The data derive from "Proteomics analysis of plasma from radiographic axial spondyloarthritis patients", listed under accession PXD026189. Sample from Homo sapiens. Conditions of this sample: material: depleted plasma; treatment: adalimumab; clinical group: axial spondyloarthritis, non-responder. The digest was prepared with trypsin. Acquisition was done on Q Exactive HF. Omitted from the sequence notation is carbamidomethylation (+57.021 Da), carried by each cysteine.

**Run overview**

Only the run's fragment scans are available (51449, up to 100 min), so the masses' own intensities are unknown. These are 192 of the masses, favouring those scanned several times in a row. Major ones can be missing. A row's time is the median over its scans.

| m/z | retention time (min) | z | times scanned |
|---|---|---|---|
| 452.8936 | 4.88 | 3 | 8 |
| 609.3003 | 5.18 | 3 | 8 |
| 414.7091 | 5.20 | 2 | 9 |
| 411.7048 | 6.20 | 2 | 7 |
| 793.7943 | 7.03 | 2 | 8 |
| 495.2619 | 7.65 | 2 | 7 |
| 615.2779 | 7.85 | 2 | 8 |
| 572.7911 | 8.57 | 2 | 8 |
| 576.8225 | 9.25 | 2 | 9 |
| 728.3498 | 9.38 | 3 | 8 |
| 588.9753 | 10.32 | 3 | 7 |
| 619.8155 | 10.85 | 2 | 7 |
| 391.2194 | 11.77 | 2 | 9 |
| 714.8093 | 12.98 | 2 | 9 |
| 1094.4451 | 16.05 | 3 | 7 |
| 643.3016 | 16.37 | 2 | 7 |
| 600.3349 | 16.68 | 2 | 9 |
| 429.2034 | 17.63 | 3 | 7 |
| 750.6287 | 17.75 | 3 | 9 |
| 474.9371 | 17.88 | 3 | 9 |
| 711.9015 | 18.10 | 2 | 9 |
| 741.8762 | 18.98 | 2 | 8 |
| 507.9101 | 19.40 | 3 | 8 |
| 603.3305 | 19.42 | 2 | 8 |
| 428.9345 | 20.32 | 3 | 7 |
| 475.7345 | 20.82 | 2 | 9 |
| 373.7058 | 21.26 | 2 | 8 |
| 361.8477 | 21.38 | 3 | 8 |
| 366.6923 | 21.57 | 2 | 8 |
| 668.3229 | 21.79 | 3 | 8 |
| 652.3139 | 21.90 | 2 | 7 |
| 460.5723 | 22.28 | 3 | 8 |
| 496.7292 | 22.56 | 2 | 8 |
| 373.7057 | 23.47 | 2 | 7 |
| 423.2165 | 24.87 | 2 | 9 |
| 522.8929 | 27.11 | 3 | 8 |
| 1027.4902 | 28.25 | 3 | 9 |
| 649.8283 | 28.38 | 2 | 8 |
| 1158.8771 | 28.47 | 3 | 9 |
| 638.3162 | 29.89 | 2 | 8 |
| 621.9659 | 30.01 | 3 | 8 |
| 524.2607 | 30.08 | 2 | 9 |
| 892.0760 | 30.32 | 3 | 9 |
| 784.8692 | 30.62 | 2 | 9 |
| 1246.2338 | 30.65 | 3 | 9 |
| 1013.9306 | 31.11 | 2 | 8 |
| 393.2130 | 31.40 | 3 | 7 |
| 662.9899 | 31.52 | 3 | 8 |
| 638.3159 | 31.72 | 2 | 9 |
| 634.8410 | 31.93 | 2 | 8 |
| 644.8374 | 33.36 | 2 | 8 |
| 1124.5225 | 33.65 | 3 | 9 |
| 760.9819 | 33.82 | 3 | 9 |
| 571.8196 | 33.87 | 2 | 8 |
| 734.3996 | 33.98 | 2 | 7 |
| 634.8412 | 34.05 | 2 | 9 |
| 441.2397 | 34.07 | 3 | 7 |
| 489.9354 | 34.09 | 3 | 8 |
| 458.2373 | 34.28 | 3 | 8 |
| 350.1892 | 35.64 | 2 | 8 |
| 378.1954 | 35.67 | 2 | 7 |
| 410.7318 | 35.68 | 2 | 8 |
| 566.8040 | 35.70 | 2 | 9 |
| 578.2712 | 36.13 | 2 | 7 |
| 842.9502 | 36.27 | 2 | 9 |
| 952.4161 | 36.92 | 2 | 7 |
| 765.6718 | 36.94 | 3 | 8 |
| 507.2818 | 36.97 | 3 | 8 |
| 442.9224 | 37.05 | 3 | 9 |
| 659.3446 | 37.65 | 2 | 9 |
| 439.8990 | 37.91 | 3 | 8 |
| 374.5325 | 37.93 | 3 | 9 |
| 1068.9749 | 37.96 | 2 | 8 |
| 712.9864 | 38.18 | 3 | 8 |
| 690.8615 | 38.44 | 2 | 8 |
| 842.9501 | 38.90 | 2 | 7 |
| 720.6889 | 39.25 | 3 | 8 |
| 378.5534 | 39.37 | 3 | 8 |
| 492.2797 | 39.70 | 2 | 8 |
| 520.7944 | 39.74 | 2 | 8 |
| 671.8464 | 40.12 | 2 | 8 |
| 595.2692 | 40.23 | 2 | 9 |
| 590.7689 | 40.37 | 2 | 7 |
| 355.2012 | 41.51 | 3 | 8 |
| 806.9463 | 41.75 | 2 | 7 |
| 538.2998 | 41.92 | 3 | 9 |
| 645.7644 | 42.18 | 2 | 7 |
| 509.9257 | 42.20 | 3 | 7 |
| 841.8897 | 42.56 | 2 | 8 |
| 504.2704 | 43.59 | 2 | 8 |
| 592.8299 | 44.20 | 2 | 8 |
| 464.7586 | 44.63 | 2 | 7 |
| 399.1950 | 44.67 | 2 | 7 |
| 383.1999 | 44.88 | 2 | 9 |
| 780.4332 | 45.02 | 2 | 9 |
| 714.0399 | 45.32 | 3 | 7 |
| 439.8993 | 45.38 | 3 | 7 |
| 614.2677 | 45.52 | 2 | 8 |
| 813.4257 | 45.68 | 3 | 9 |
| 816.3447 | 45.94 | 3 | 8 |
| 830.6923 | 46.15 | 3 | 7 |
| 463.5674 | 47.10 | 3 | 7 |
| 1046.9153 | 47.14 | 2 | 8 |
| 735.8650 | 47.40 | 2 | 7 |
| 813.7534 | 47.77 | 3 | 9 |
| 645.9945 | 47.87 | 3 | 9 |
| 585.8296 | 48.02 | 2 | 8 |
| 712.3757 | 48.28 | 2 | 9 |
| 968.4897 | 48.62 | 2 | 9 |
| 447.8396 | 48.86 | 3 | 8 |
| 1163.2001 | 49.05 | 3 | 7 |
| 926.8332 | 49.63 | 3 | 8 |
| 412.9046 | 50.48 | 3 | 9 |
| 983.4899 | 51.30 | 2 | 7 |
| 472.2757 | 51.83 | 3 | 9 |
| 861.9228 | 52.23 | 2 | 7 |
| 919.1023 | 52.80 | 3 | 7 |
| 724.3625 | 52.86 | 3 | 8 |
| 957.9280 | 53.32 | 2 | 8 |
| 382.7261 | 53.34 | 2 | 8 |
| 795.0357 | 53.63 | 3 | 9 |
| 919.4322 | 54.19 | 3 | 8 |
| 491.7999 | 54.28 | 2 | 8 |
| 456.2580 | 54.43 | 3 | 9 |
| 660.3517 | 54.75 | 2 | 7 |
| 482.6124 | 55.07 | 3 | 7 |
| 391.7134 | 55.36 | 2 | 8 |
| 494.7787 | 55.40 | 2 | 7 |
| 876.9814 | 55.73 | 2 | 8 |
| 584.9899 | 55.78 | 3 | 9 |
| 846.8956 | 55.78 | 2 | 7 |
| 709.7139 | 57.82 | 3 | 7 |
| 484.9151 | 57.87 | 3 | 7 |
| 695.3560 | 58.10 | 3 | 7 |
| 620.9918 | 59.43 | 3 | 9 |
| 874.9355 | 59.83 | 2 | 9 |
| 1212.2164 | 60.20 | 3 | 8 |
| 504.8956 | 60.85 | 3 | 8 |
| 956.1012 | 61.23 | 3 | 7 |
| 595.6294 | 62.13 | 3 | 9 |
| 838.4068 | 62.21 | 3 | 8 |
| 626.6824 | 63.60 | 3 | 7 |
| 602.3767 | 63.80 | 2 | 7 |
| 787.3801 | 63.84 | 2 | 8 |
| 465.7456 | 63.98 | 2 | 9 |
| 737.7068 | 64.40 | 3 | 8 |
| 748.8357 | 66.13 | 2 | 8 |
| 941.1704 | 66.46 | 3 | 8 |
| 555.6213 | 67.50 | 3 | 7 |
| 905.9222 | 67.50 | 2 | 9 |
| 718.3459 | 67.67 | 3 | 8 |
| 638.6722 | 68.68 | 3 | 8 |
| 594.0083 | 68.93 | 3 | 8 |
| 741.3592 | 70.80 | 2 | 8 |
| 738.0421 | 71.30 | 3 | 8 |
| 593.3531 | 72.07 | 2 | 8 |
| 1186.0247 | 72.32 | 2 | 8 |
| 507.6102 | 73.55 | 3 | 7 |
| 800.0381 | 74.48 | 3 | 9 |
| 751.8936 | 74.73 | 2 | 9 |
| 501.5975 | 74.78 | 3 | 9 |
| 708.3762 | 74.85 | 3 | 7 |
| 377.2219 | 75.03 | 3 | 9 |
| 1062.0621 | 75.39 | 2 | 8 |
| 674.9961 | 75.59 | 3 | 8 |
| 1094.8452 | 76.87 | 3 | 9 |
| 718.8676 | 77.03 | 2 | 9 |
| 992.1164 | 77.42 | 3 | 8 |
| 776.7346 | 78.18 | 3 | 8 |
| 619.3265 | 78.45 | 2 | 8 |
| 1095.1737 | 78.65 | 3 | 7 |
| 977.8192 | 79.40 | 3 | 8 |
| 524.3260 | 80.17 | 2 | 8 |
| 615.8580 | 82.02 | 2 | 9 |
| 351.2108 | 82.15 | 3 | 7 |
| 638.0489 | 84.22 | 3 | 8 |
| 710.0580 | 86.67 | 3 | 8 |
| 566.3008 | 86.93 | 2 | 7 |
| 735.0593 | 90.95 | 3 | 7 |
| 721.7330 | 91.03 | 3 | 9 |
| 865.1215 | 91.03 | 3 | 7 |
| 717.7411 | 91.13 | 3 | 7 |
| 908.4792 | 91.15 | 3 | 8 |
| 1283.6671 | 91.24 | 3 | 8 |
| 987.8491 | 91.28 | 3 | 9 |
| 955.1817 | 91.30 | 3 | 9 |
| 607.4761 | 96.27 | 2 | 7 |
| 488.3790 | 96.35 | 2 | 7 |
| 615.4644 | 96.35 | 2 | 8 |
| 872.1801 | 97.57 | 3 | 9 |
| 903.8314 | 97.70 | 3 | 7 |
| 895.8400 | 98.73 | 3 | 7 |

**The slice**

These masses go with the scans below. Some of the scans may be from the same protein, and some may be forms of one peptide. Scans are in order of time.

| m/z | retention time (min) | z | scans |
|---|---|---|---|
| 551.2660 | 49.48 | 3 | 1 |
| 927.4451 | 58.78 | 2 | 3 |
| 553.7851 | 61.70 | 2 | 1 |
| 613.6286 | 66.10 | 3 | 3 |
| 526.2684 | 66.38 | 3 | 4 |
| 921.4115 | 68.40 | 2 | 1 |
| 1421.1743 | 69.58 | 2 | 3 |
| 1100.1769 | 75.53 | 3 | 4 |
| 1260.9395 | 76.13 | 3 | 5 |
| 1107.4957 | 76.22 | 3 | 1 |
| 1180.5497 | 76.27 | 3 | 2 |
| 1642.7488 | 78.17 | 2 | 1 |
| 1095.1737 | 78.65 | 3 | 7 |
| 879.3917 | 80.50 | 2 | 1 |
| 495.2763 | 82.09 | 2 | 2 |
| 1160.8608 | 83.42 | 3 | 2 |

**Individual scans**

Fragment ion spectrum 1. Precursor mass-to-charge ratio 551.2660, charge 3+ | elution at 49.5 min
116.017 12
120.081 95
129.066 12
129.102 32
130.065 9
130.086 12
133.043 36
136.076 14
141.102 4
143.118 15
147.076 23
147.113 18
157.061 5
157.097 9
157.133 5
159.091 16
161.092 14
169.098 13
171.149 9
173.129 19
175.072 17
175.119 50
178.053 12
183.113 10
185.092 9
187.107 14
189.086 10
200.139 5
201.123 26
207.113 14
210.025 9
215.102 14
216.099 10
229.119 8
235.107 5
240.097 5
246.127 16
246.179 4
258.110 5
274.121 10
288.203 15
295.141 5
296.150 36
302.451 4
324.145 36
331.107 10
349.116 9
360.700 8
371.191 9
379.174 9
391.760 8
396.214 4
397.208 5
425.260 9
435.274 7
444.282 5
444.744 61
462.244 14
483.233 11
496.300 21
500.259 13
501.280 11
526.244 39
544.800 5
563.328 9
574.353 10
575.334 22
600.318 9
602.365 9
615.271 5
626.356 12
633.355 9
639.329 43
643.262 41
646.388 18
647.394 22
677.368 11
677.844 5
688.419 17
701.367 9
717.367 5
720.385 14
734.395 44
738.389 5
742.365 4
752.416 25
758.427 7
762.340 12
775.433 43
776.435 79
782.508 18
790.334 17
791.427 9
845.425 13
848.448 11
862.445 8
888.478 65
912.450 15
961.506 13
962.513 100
Potential peptides:
* RYYCFQGNQFLR: near certain
Peak labels:
- immonium F, 120.08
- immonium C(cam), 133.04
- immonium Y, 136.08
- y1, 175.12
- y2, 288.20
- y3, 435.27
- b3, 483.23
- y4, 563.33
- a4, 615.27
- b4, 643.26
- y5, 677.37
- y6-NH3, 717.37
- y6, 734.40
- a5, 762.34
- b5, 790.33
- y7-NH3, 845.43
- y7, 862.45

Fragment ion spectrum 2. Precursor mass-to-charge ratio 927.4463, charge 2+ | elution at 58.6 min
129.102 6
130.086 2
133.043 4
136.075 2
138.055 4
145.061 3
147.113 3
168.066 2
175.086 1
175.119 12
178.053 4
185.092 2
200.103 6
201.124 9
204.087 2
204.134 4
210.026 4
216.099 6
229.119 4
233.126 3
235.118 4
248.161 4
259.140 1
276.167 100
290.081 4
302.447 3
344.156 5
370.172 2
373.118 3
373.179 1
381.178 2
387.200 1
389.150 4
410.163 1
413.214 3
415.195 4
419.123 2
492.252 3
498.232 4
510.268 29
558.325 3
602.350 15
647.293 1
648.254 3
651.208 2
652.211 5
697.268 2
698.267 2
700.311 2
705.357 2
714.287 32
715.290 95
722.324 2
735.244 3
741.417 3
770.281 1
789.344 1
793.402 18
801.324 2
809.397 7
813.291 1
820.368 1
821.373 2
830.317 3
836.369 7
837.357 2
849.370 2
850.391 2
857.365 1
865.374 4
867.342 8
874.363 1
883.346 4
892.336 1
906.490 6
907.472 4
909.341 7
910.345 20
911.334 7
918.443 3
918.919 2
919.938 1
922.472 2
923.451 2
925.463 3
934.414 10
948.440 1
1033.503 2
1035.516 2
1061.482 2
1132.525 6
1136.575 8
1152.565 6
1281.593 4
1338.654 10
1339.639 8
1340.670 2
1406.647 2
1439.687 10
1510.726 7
Potential peptides:
* SGAQATW[Oxidation]TELPWPHEK: likely
Peak labels:
- y1-H2O, 129.10
- y1-NH3, 130.09
- b2, 145.06
- y1, 147.11
- b3, 216.10
- b4, 344.16
- a5, 387.20
- y3, 413.21
- b5, 415.20
- y4-H2O, 492.25
- b6-H2O, 498.23
- y4, 510.27
- PWPHE internal, 647.29
- b7-H2O, 700.31
- y6, 793.40
- y7, 906.49
- prec-H2O^2, 918.44
- prec-NH3^2, 918.92
- y8, 1035.52
- b10, 1061.48
- y9, 1136.58
- y10, 1338.65
- y11, 1439.69
- y12, 1510.73

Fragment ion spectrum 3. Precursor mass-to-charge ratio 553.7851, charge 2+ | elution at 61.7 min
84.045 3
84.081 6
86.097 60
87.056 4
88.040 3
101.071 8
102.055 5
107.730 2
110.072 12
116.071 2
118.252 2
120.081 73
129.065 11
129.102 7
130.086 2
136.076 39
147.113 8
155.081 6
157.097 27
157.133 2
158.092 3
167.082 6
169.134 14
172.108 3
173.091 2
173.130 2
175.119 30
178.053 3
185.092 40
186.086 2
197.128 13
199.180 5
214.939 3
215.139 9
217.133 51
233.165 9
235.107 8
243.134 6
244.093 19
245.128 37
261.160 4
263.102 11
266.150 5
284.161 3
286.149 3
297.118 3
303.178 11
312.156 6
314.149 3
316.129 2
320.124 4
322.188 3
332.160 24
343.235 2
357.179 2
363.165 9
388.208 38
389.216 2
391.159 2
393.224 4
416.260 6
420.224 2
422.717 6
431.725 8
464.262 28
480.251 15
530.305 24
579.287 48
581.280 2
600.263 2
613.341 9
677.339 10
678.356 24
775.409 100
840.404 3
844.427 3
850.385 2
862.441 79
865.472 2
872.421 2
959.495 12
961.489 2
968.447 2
Potential peptides:
* FPSPVDAAFR: near certain
Peak labels:
- immonium D, 88.04
- immonium F, 120.08
- PS-CO internal, 157.10
- y1-NH3, 158.09
- PS-H2O internal, 167.08
- PV-CO internal, 169.13
- y1, 175.12
- PS internal, 185.09
- PV internal, 197.13
- a2, 217.13
- b2, 245.13
- SPV-H2O internal, 266.15
- SPV internal, 284.16
- PVD internal, 312.16
- b3-H2O, 314.15
- y2, 322.19
- b3, 332.16
- VDAA internal, 357.18
- y7^2, 388.21
- y3, 393.22
- y8-H2O^2, 422.72
- y8^2, 431.73
- y4, 464.26
- y9^2, 480.25
- y5, 579.29
- y6, 678.36
- y7, 775.41
- y8-H2O, 844.43
- y8, 862.44
- y9, 959.50

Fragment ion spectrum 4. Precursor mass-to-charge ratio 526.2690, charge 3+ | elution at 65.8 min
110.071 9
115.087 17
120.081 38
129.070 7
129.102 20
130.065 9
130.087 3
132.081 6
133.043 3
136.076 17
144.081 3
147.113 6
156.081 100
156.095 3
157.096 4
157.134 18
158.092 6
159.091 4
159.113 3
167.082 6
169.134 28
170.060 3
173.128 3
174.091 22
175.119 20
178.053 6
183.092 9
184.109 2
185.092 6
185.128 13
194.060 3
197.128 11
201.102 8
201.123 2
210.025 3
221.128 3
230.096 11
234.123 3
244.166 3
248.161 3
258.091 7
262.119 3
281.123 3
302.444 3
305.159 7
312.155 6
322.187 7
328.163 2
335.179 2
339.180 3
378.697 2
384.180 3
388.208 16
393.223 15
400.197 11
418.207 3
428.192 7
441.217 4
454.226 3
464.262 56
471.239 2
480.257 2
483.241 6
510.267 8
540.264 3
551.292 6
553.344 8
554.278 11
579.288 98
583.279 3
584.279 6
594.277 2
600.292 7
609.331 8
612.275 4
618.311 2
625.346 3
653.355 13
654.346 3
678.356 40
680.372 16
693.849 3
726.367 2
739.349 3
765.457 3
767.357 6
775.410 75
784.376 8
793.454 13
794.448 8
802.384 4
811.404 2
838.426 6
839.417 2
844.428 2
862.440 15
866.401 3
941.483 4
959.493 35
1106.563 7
Against scan 3, this peptide measures about 470.23 Da heavier. The peaks in common include scan 3's y4, y5, y6, y7, y7^2, y8, y9 and y9^2. Moved by the same mass: scan 3's b3 to 802.38 (b6 here).
Potential peptides:
* [Acetyl]-WKNFPSPVDAAFR: very likely
Peak labels:
- immonium F, 120.08
- PS-CO internal, 157.10
- y1-NH3, 158.09
- immonium W, 159.09
- PS-H2O internal, 167.08
- PV-CO internal, 169.13
- y1, 175.12
- PS internal, 185.09
- PV internal, 197.13
- a1, 201.10
- NF-CO internal, 234.12
- NF internal, 262.12
- y2-NH3, 305.16
- PVD internal, 312.16
- y2, 322.19
- b2-H2O, 339.18
- y7^2, 388.21
- y3, 393.22
- b7-H2O^2, 441.22
- y4, 464.26
- b3, 471.24
- y9^2, 480.26
- y5, 579.29
- b10-NH3^2, 584.28
- b4-H2O, 600.29
- b4, 618.31
- y6, 678.36
- y7, 775.41
- b6-H2O, 784.38
- b6, 802.38
- y8-H2O, 844.43
- y8, 862.44
- y9-H2O, 941.48
- y9, 959.49
- y10, 1106.56

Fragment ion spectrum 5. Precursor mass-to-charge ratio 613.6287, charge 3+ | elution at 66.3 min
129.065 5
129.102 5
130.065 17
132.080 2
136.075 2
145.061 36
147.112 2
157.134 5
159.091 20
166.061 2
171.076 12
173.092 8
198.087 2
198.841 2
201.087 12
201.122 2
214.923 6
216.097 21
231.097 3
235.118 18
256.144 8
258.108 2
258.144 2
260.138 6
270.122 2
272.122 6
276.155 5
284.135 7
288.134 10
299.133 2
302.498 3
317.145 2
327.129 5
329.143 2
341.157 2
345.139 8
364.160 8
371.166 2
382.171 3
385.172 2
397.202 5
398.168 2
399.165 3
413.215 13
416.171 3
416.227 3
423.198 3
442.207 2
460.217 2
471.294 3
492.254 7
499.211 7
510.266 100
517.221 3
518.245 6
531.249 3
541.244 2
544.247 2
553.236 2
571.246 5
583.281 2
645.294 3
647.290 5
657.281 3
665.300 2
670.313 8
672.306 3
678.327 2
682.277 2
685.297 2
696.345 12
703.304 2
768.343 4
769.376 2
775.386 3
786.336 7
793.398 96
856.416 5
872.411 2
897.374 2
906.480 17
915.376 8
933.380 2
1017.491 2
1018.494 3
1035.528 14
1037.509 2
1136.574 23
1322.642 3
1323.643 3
Potential peptides:
* SGAQ[Deamidated]ATWTELPWPHEK: near certain
Peak labels:
- GA internal, 129.07
- y1-H2O, 129.10
- b2, 145.06
- y1, 147.11
- immonium W, 159.09
- AT internal, 173.09
- b3-H2O, 198.09
- AQ[Deamidated] internal, 201.09
- b3, 216.10
- TE internal, 231.10
- PH internal, 235.12
- GAQ[Deamidated] internal, 258.11
- y2-H2O, 258.14
- TW-CO internal, 260.14
- TW-H2O internal, 270.12
- AQ[Deamidated]A internal, 272.12
- y2, 276.16
- TW internal, 288.13
- a4, 317.15
- b4-H2O, 327.13
- GAQ[Deamidated]A internal, 329.14
- b4, 345.14
- PHE internal, 364.16
- y6^2, 397.20
- b5-H2O, 398.17
- y3, 413.22
- b5, 416.17
- ATWT internal, 460.22
- y4-H2O, 492.25
- b6-H2O, 499.21
- y4, 510.27
- b6, 517.22
- PWPHE internal, 647.29
- y5-H2O, 678.33
- b7-H2O, 685.30
- y5, 696.35
- b7, 703.30
- y6-H2O, 775.39
- b8-H2O, 786.34
- y6, 793.40
- y7, 906.48
- b9-H2O, 915.38
- y8-NH3, 1018.49
- y8, 1035.53
- y9, 1136.57
- y10, 1322.64
- y10 iso1, 1323.64

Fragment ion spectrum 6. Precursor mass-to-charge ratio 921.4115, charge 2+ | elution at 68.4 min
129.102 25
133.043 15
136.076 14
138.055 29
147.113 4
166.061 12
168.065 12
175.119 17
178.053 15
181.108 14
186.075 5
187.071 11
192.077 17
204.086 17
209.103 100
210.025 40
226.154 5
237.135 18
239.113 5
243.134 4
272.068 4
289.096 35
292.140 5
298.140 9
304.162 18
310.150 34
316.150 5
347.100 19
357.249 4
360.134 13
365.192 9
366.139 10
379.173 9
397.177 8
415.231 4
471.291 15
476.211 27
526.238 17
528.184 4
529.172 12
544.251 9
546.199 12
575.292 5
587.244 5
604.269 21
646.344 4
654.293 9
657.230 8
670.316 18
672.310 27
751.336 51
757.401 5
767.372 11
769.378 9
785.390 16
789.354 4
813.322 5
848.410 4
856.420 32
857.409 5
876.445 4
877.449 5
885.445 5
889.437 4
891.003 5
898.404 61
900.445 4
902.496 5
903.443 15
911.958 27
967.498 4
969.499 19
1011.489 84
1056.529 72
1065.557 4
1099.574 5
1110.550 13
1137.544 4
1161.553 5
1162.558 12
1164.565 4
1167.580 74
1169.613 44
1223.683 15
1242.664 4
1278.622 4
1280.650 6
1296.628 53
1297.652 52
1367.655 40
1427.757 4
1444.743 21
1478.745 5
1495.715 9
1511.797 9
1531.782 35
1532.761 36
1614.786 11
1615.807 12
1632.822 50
Potential peptides:
* GECQAEGVLFFQGDRE: near certain
Peak labels:
- immonium C(cam), 133.04
- b2, 187.07
- y2, 304.16
- b3, 347.10
- CQA internal, 360.13
- y4, 476.21
- b5-H2O, 528.18
- b5-NH3, 529.17
- b5, 546.20
- y10-H2O^2, 575.29
- y5-NH3, 587.24
- y5, 604.27
- b6-H2O, 657.23
- y6, 751.34
- b8-H2O, 813.32
- y7, 898.40
- y8, 1011.49
- y9, 1110.55
- y10, 1167.58
- y11-H2O, 1278.62
- y11, 1296.63
- y12, 1367.66
- y13, 1495.72

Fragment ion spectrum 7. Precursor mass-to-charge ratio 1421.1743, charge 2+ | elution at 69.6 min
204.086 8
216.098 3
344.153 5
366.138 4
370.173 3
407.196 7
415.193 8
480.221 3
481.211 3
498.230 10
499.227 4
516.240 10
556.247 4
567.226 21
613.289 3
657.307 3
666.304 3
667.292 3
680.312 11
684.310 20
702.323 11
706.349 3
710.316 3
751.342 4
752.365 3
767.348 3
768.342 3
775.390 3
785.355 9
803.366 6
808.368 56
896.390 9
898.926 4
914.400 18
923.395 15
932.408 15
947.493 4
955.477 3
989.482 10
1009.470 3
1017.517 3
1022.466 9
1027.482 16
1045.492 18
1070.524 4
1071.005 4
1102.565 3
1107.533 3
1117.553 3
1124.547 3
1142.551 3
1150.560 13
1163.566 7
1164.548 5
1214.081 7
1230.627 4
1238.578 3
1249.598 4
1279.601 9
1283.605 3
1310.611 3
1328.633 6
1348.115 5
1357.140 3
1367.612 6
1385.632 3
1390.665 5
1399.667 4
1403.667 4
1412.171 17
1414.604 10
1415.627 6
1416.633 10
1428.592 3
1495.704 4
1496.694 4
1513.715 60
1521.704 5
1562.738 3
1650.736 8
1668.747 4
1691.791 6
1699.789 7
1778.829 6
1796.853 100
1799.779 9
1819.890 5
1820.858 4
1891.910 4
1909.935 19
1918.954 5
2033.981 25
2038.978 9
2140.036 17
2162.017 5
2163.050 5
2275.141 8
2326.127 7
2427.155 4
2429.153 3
Potential peptides:
* SGAQATWTELPWPHEKVDGALCMEK: near certain
Peak labels:
- b3, 216.10
- b4, 344.15
- y3, 407.20
- b5, 415.19
- b6-H2O, 498.23
- b6, 516.24
- y4, 567.23
- y5, 680.31
- b7-H2O, 684.31
- b7, 702.32
- PHEKVD internal, 706.35
- y6, 751.34
- PWPHEK internal, 775.39
- b8-H2O, 785.36
- b8, 803.37
- y7, 808.37
- y15^2, 898.93
- b9-H2O, 914.40
- y8, 923.40
- b9, 932.41
- y16^2, 955.48
- y9, 1022.47
- b10-H2O, 1027.48
- b10, 1045.49
- y18^2, 1070.52
- b11-H2O, 1124.55
- b11, 1142.55
- y10, 1150.56
- y19^2, 1163.57
- y20^2, 1214.08
- y21^2, 1249.60
- y11, 1279.60
- b23^2, 1283.61
- b12-H2O, 1310.61
- b12, 1328.63
- b24^2, 1348.12
- prec-H2O^2, 1412.17
- y13-H2O, 1495.70
- y13-NH3, 1496.69
- y13, 1513.72
- b14, 1562.74
- b15, 1691.79
- y14, 1699.79
- y15-H2O, 1778.83
- y15, 1796.85
- b16, 1819.89
- y16-H2O, 1891.91
- y16, 1909.94
- b17, 1918.95
- b18, 2033.98
- y17, 2038.98
- y18, 2140.04
- b20, 2162.02
- b21, 2275.14
- y19, 2326.13
- y20, 2427.16

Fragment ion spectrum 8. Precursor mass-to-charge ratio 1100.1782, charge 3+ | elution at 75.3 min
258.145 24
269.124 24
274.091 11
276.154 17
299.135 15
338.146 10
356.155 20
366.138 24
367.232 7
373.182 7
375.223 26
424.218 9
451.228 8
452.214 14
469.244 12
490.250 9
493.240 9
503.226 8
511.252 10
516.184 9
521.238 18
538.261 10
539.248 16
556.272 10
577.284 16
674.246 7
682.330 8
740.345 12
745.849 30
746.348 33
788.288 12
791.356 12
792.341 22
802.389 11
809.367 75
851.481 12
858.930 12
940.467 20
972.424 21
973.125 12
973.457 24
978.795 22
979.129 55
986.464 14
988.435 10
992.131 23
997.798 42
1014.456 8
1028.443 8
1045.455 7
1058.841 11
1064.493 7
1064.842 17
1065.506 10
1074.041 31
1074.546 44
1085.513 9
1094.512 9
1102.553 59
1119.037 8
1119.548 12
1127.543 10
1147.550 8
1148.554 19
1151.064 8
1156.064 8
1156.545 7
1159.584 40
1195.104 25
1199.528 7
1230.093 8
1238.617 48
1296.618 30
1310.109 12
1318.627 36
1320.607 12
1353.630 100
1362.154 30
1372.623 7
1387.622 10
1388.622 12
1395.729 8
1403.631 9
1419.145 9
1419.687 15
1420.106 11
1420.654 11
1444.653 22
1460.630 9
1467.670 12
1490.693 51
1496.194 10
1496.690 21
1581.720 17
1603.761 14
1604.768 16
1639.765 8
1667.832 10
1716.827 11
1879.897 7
Potential peptides: none found

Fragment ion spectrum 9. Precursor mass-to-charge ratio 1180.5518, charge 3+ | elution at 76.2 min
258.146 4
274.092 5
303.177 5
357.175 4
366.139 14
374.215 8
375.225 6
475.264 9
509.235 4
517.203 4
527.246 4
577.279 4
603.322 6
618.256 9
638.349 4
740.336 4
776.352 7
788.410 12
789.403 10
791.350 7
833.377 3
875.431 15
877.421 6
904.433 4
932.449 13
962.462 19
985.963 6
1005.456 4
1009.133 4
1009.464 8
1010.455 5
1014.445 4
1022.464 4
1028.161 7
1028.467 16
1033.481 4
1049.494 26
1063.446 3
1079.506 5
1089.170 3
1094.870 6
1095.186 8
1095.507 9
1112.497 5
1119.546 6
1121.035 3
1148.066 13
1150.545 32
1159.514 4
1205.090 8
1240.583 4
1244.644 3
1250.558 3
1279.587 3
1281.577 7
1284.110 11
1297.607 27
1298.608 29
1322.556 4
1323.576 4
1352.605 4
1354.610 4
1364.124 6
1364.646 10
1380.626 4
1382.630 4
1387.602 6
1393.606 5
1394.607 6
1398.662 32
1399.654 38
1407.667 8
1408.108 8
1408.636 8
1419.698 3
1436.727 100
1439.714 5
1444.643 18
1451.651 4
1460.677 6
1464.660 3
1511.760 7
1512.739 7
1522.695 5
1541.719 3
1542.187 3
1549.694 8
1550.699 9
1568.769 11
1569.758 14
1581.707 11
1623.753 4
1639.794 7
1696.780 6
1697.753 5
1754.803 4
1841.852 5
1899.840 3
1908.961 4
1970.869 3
Potential peptides:
* EKSLGPNSCSANGPGLYLIHGPNLYCYSDVEK: near certain
Peak labels:
- b2, 258.15
- y3, 375.23
- y5, 577.28
- y6, 740.34
- b16-H2O^2, 776.35
- y13^2, 791.35
- y15^2, 904.43
- y16^2, 985.96
- y8, 1063.45
- y19^2, 1119.55
- y20^2, 1148.07
- y9-NH3, 1159.51
- y21^2, 1205.09
- y22^2, 1240.58
- y23^2, 1284.11
- y24^2, 1364.12
- y11, 1387.60
- y25-H2O^2, 1398.66
- b14, 1399.65
- y25^2, 1407.67
- y12, 1444.64
- y26^2, 1464.66
- y28^2, 1541.72
- b16, 1569.76
- y13, 1581.71
- b30-H2O^2, 1623.75
- y31-H2O^2, 1696.78

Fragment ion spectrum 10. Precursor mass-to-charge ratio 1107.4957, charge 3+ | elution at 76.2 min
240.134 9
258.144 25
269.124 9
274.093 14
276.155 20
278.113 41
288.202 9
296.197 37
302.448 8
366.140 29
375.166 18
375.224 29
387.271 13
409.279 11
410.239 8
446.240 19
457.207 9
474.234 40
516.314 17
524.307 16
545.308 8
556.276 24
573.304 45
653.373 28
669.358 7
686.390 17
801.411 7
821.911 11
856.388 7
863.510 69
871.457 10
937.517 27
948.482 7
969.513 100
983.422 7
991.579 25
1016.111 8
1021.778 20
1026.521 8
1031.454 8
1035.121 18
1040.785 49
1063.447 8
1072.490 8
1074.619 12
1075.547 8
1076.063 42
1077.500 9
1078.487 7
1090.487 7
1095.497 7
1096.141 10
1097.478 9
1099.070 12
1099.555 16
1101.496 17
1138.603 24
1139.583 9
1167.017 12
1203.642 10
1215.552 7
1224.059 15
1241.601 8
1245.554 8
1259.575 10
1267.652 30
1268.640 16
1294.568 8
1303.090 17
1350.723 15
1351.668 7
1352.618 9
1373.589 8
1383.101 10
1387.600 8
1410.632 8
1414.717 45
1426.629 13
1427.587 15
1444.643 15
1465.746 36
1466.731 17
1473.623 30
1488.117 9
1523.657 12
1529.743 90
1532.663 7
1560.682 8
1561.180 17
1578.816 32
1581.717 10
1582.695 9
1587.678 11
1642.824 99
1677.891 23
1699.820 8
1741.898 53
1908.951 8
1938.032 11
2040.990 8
Potential peptides: unidentified

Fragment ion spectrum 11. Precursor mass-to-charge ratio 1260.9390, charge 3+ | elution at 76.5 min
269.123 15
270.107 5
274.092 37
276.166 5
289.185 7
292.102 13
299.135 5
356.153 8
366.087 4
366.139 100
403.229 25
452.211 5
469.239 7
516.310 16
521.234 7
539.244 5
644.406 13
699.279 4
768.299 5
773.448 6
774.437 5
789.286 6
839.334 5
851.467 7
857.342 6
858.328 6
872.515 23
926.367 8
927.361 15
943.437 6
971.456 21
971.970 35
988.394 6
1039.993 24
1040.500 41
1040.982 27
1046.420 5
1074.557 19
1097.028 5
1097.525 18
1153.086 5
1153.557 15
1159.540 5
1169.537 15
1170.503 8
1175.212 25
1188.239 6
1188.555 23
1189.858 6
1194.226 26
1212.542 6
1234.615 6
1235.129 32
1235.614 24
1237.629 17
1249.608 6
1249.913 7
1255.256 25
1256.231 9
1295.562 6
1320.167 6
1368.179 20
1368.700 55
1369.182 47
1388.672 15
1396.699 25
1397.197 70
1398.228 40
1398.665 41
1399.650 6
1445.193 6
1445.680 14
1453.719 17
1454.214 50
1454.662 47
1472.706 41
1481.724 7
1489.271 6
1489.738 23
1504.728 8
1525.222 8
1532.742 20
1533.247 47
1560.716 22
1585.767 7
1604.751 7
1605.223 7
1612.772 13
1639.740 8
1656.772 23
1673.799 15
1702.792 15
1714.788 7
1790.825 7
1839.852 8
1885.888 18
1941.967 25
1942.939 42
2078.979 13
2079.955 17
Potential peptides:
* SLGPNSCSANGPGLYLIHGPN[Deamidated]LYCYSDVEKLNAAK: likely
* SLGPNSCSAN[Deamidated]GPGLYLIHGPNLYCYSDVEKLNAAK: long shot
The site of the modification is ambiguous.
Peak labels (first sequence):
- GPN internal, 269.12
- GPN[Deamidated] internal, 270.11
- y3, 289.19
- PNS internal, 299.14
- GPNS internal, 356.15
- y4, 403.23
- b5-NH3, 452.21
- b5, 469.24
- y5, 516.31
- b6-NH3, 539.24
- y6, 644.41
- b7-NH3, 699.28
- y7, 773.45
- b9-NH3, 857.34
- y8, 872.52
- y16^2, 943.44
- y17^2, 971.97
- b10, 988.39
- y18^2, 1040.50
- y10, 1074.56
- y19^2, 1097.03
- y20^2, 1153.56
- y32^3, 1175.21
- y33^3, 1194.23
- y21^2, 1235.13
- y11, 1237.63
- prec-NH3^3, 1255.26
- b14-NH3, 1295.56
- y23^2, 1320.17
- y24^2, 1368.70
- y25-NH3^2, 1388.67
- y25^2, 1397.20
- y26-H2O^2, 1445.19
- y26-NH3^2, 1445.68
- y26^2, 1454.21
- y27^2, 1489.74
- y28^2, 1533.25
- y13, 1560.72
- y29-NH3^2, 1604.75
- y30^2, 1656.77
- y14, 1673.80
- y33^2, 1790.83
- y16, 1885.89
- y17, 1942.94
- y18, 2079.96

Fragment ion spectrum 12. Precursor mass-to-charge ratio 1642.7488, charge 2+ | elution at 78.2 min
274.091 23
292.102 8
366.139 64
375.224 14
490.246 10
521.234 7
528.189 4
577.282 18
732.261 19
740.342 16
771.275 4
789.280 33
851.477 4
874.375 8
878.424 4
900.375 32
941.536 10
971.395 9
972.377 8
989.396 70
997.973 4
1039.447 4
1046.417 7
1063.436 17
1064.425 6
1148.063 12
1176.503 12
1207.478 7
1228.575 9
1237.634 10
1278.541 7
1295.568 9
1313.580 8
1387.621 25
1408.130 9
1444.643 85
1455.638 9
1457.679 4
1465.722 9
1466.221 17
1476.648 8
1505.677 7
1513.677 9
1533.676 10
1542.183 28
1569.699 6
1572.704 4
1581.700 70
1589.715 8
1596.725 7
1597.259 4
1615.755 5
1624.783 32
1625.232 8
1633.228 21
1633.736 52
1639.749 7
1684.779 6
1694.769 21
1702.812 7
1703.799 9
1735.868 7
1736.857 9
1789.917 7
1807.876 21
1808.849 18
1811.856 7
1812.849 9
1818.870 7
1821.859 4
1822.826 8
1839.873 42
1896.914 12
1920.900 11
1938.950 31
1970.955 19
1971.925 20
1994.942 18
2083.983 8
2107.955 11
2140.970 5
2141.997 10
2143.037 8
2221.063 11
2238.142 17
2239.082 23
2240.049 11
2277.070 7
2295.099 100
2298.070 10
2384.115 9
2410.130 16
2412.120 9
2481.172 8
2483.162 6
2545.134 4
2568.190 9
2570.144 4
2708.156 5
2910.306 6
Potential peptides:
* SLGPNSCSAN[Deamidated]GPGLYLIHGPNLYCYSDVEK selected as M+1: very likely
Peak labels:
- y3, 375.22
- y4, 490.25
- y5, 577.28
- y6, 740.34
- b9, 874.38
- y7, 900.38
- b10-H2O, 971.40
- b10-NH3, 972.38
- b10, 989.40
- b11, 1046.42
- y8, 1063.44
- y20^2, 1148.06
- y9, 1176.50
- b14-H2O, 1295.57
- b14, 1313.58
- y11, 1387.62
- y25^2, 1408.13
- y12, 1444.64
- b15, 1476.65
- y27^2, 1513.68
- y28-NH3^2, 1533.68
- y28^2, 1542.18
- b16-NH3, 1572.70
- y13, 1581.70
- b16, 1589.72
- prec-H2O^2, 1633.23
- prec-NH3^2, 1633.74
- b17-H2O, 1684.78
- y14, 1694.77
- b17, 1702.81
- y15, 1807.88
- b18-H2O, 1821.86
- b18-NH3, 1822.83
- b18, 1839.87
- b19, 1896.91
- y16, 1970.96
- y17, 2083.98
- b21, 2107.96
- b22, 2221.06
- y20-H2O, 2277.07
- y20, 2295.10
- b23, 2384.12
- y21, 2410.13
- y22, 2481.17
- y23, 2568.19

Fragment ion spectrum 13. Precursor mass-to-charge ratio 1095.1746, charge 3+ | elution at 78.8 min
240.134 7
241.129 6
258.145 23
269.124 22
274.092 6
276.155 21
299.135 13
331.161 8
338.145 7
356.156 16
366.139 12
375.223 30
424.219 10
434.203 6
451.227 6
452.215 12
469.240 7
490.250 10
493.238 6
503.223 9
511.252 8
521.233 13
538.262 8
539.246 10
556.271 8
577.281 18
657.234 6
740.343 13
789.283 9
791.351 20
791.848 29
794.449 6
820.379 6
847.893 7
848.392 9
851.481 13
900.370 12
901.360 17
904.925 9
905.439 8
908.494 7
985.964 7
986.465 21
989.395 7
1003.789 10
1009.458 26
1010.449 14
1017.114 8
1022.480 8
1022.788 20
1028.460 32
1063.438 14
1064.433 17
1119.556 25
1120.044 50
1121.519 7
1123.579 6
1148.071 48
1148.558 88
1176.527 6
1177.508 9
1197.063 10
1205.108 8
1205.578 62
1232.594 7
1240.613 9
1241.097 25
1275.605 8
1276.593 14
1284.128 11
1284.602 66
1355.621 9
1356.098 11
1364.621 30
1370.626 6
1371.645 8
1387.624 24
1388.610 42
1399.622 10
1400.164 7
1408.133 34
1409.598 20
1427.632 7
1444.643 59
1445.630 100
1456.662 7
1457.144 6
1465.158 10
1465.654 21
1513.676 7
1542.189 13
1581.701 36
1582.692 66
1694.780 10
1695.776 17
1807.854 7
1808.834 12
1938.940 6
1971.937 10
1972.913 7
Against scan 9, the neutral mass is about 256.13 Da lighter. The peaks in common include scan 9's y8, y11, y12, y13, y13^2, y16^2, y19^2 and y20^2.
Potential peptides:
* SLGPNSCSAN[Deamidated]GPGLYLIHGPNLYCYSDVEK: likely
* SLGPNSCSANGPGLYLIHGPN[Deamidated]LYCYSDVEK: long shot
The site of the modification is ambiguous.
Peak labels (first sequence):
- b3-H2O, 240.13
- b3, 258.15
- GPN internal, 269.12
- y2, 276.16
- PNS internal, 299.14
- GPNS internal, 356.16
- y3, 375.22
- b5-H2O, 451.23
- b5-NH3, 452.22
- b5, 469.24
- y4, 490.25
- b6-H2O, 538.26
- b6-NH3, 539.25
- b6, 556.27
- y5, 577.28
- y6, 740.34
- y13^2, 791.35
- y13^2 iso1, 791.85
- y14^2, 847.89
- y14^2 iso1, 848.39
- y7, 900.37
- y16^2, 985.96
- b10, 989.40
- y27^3, 1009.46
- y28^3, 1028.46
- y8, 1063.44
- y8 iso1, 1064.43
- y19^2, 1119.56
- y20^2, 1148.07
- y9, 1176.53
- y21-NH3^2, 1197.06
- y21^2, 1205.58
- y22^2, 1241.10
- y23-H2O^2, 1275.61
- y23^2, 1284.60
- y24-H2O^2, 1355.62
- y24-NH3^2, 1356.10
- y24^2, 1364.62
- y11, 1387.62
- b26-H2O^2, 1388.61
- y25-NH3^2, 1399.62
- y25^2, 1408.13
- y12, 1444.64
- y26^2, 1465.16
- y26^2 iso1, 1465.65
- y27^2, 1513.68
- y28^2, 1542.19
- y13, 1581.70
- y13 iso1, 1582.69
- y14, 1694.78
- y14 iso1, 1695.78
- y15, 1807.85

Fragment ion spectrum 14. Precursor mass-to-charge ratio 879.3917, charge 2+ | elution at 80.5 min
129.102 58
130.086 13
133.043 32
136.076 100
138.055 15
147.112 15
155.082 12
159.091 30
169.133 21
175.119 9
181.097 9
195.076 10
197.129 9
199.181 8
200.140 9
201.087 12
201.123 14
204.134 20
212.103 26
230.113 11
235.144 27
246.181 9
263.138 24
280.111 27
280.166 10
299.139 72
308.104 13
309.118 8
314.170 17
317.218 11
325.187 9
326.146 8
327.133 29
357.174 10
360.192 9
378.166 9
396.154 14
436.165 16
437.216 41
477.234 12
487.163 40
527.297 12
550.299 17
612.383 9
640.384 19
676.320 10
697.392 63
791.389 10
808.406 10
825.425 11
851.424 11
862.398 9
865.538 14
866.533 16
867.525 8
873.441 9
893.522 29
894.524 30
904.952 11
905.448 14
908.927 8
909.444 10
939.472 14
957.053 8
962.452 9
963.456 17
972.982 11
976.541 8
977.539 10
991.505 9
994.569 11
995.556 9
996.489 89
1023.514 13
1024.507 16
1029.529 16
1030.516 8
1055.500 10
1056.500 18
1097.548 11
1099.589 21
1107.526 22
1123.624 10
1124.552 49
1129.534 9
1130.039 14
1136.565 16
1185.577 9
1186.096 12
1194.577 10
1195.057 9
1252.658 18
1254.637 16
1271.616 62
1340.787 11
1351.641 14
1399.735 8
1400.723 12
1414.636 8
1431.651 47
Potential peptides:
* YYCFQGNQFLRFD: near certain
Peak labels:
- immonium C(cam), 133.04
- immonium Y, 136.08
- a2, 299.14
- b2, 327.13
- CFQ internal, 436.17
- y3, 437.22
- b3, 487.16
- y4, 550.30
- y6-NH3, 808.41
- y6, 825.43
- y7, 939.47
- y8, 996.49
- y9-NH3, 1107.53
- y9, 1124.55
- y10, 1271.62
- y11-NH3, 1414.64
- y11, 1431.65

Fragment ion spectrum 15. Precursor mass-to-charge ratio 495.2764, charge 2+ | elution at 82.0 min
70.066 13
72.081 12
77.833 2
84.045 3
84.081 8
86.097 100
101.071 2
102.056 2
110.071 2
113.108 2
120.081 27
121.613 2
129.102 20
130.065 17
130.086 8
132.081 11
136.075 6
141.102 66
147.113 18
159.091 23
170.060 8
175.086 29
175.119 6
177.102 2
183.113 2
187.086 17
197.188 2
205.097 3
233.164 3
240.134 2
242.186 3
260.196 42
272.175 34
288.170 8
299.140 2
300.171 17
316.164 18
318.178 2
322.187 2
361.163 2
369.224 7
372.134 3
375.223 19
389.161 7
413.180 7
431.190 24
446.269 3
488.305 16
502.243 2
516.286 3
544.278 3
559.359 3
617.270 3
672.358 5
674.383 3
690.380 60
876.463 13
Potential peptides:
* LWW[Oxidation]LDLK: likely
Peak labels:
- immonium K-NH3, 84.08
- immonium L/I, 86.10
- y1-H2O, 129.10
- y1-NH3, 130.09
- y1, 147.11
- immonium W, 159.09
- y2-H2O, 242.19
- y2, 260.20
- a2, 272.18
- W[Oxidation]L-CO internal, 288.17
- b2, 300.17
- W[Oxidation]L internal, 316.16
- WW[Oxidation]-CO internal, 361.16
- y3, 375.22
- WW[Oxidation] internal, 389.16
- W[Oxidation]LD internal, 431.19
- y4, 488.31
- b3, 502.24
- W[Oxidation]LDL internal, 544.28
- WW[Oxidation]LD internal, 617.27
- y5, 690.38
- y6, 876.46

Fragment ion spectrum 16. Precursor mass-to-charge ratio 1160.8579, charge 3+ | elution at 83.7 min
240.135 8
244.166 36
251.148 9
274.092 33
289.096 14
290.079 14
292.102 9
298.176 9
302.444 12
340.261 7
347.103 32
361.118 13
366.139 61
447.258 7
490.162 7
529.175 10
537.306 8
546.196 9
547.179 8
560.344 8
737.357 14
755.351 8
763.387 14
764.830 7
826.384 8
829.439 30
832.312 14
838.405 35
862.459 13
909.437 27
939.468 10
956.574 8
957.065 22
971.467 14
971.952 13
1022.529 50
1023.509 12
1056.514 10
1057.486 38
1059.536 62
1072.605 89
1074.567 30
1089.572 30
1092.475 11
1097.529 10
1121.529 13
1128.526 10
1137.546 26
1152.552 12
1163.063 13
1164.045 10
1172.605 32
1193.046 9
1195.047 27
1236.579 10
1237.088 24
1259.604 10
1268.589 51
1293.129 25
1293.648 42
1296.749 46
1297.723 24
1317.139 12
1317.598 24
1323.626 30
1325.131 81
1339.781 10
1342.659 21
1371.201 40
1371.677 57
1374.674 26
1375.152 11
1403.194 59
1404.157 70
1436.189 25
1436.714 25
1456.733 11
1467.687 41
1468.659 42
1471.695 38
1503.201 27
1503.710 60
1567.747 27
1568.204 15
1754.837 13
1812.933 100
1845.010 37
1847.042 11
Potential peptides:
* GECQ[Deamidated]AEGVLFFQGDREWFWDLATGTM[Oxidation]KER: very likely
Peak labels:
- b3, 347.10
- CQ[Deamidated]A internal, 361.12
- ECQ[Deamidated]A internal, 490.16
- b5-H2O, 529.18
- b5, 547.18
- y6, 737.36
- b8, 832.31
- y7, 838.41
- y8, 909.44
- y15-CH4SO^2, 939.47
- y15^2, 971.47
- y9, 1022.53
- y17^2, 1057.49
- b10, 1092.48
- y18^2, 1121.53
- y10, 1137.55
- y19^2, 1195.05
- y20-CH4SO^2, 1236.58
- y20-CH4SO^2 iso1, 1237.09
- y20-H2O^2, 1259.60
- y20^2, 1268.59
- y21-CH4SO^2, 1293.13
- y11, 1323.63
- y21^2, 1325.13
- y22-CH4SO^2, 1342.66
- y22^2, 1374.67
- y23^2, 1403.19
- y24^2, 1467.69
- y25^2, 1503.20
- y25^2 iso1, 1503.71
- y26^2, 1567.75

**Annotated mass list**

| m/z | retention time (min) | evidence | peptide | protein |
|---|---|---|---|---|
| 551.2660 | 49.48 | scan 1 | RYYCFQGNQFLR | HPX |
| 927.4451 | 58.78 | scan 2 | SGAQATW[Oxidation]TELPWPHEK (uncertain) | HPX, if the peptide is right |
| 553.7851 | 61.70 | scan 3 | FPSPVDAAFR | HPX |
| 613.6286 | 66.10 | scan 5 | SGAQ[Deamidated]ATWTELPWPHEK | HPX |
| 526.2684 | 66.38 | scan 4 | [Acetyl]-WKNFPSPVDAAFR | HPX |
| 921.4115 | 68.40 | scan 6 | GECQAEGVLFFQGDRE | HPX |
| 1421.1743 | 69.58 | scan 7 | SGAQATWTELPWPHEKVDGALCMEK | HPX |
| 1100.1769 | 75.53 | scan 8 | not assigned | - |
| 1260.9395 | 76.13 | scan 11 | SLGPNSCSANGPGLYLIHGPN[Deamidated]LYCYSDVEKLNAAK (site uncertain) | HPX |
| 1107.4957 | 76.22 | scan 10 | not assigned | - |
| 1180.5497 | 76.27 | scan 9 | EKSLGPNSCSANGPGLYLIHGPNLYCYSDVEK | HPX |
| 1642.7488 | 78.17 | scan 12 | SLGPNSCSAN[Deamidated]GPGLYLIHGPNLYCYSDVEK selected as M+1 | HPX |
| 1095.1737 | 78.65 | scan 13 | SLGPNSCSAN[Deamidated]GPGLYLIHGPNLYCYSDVEK (site uncertain) | HPX |
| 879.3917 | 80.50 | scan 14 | YYCFQGNQFLRFD | HPX |
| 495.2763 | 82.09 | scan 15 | LWW[Oxidation]LDLK (uncertain) | HPX, if the peptide is right |
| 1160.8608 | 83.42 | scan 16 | GECQ[Deamidated]AEGVLFFQGDREWFWDLATGTM[Oxidation]KER | HPX |

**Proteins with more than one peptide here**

- Scans 1, 3, 4, 5, 6, 7, 9, 11, 12, 13, 14 and 16: 11 peptides of Hemopexin (HPX, P02790). These scans cover residues 90-102, 152-180, 197-210 and 387-446 of its 462 residues. Scans 2 and 15 may belong here too.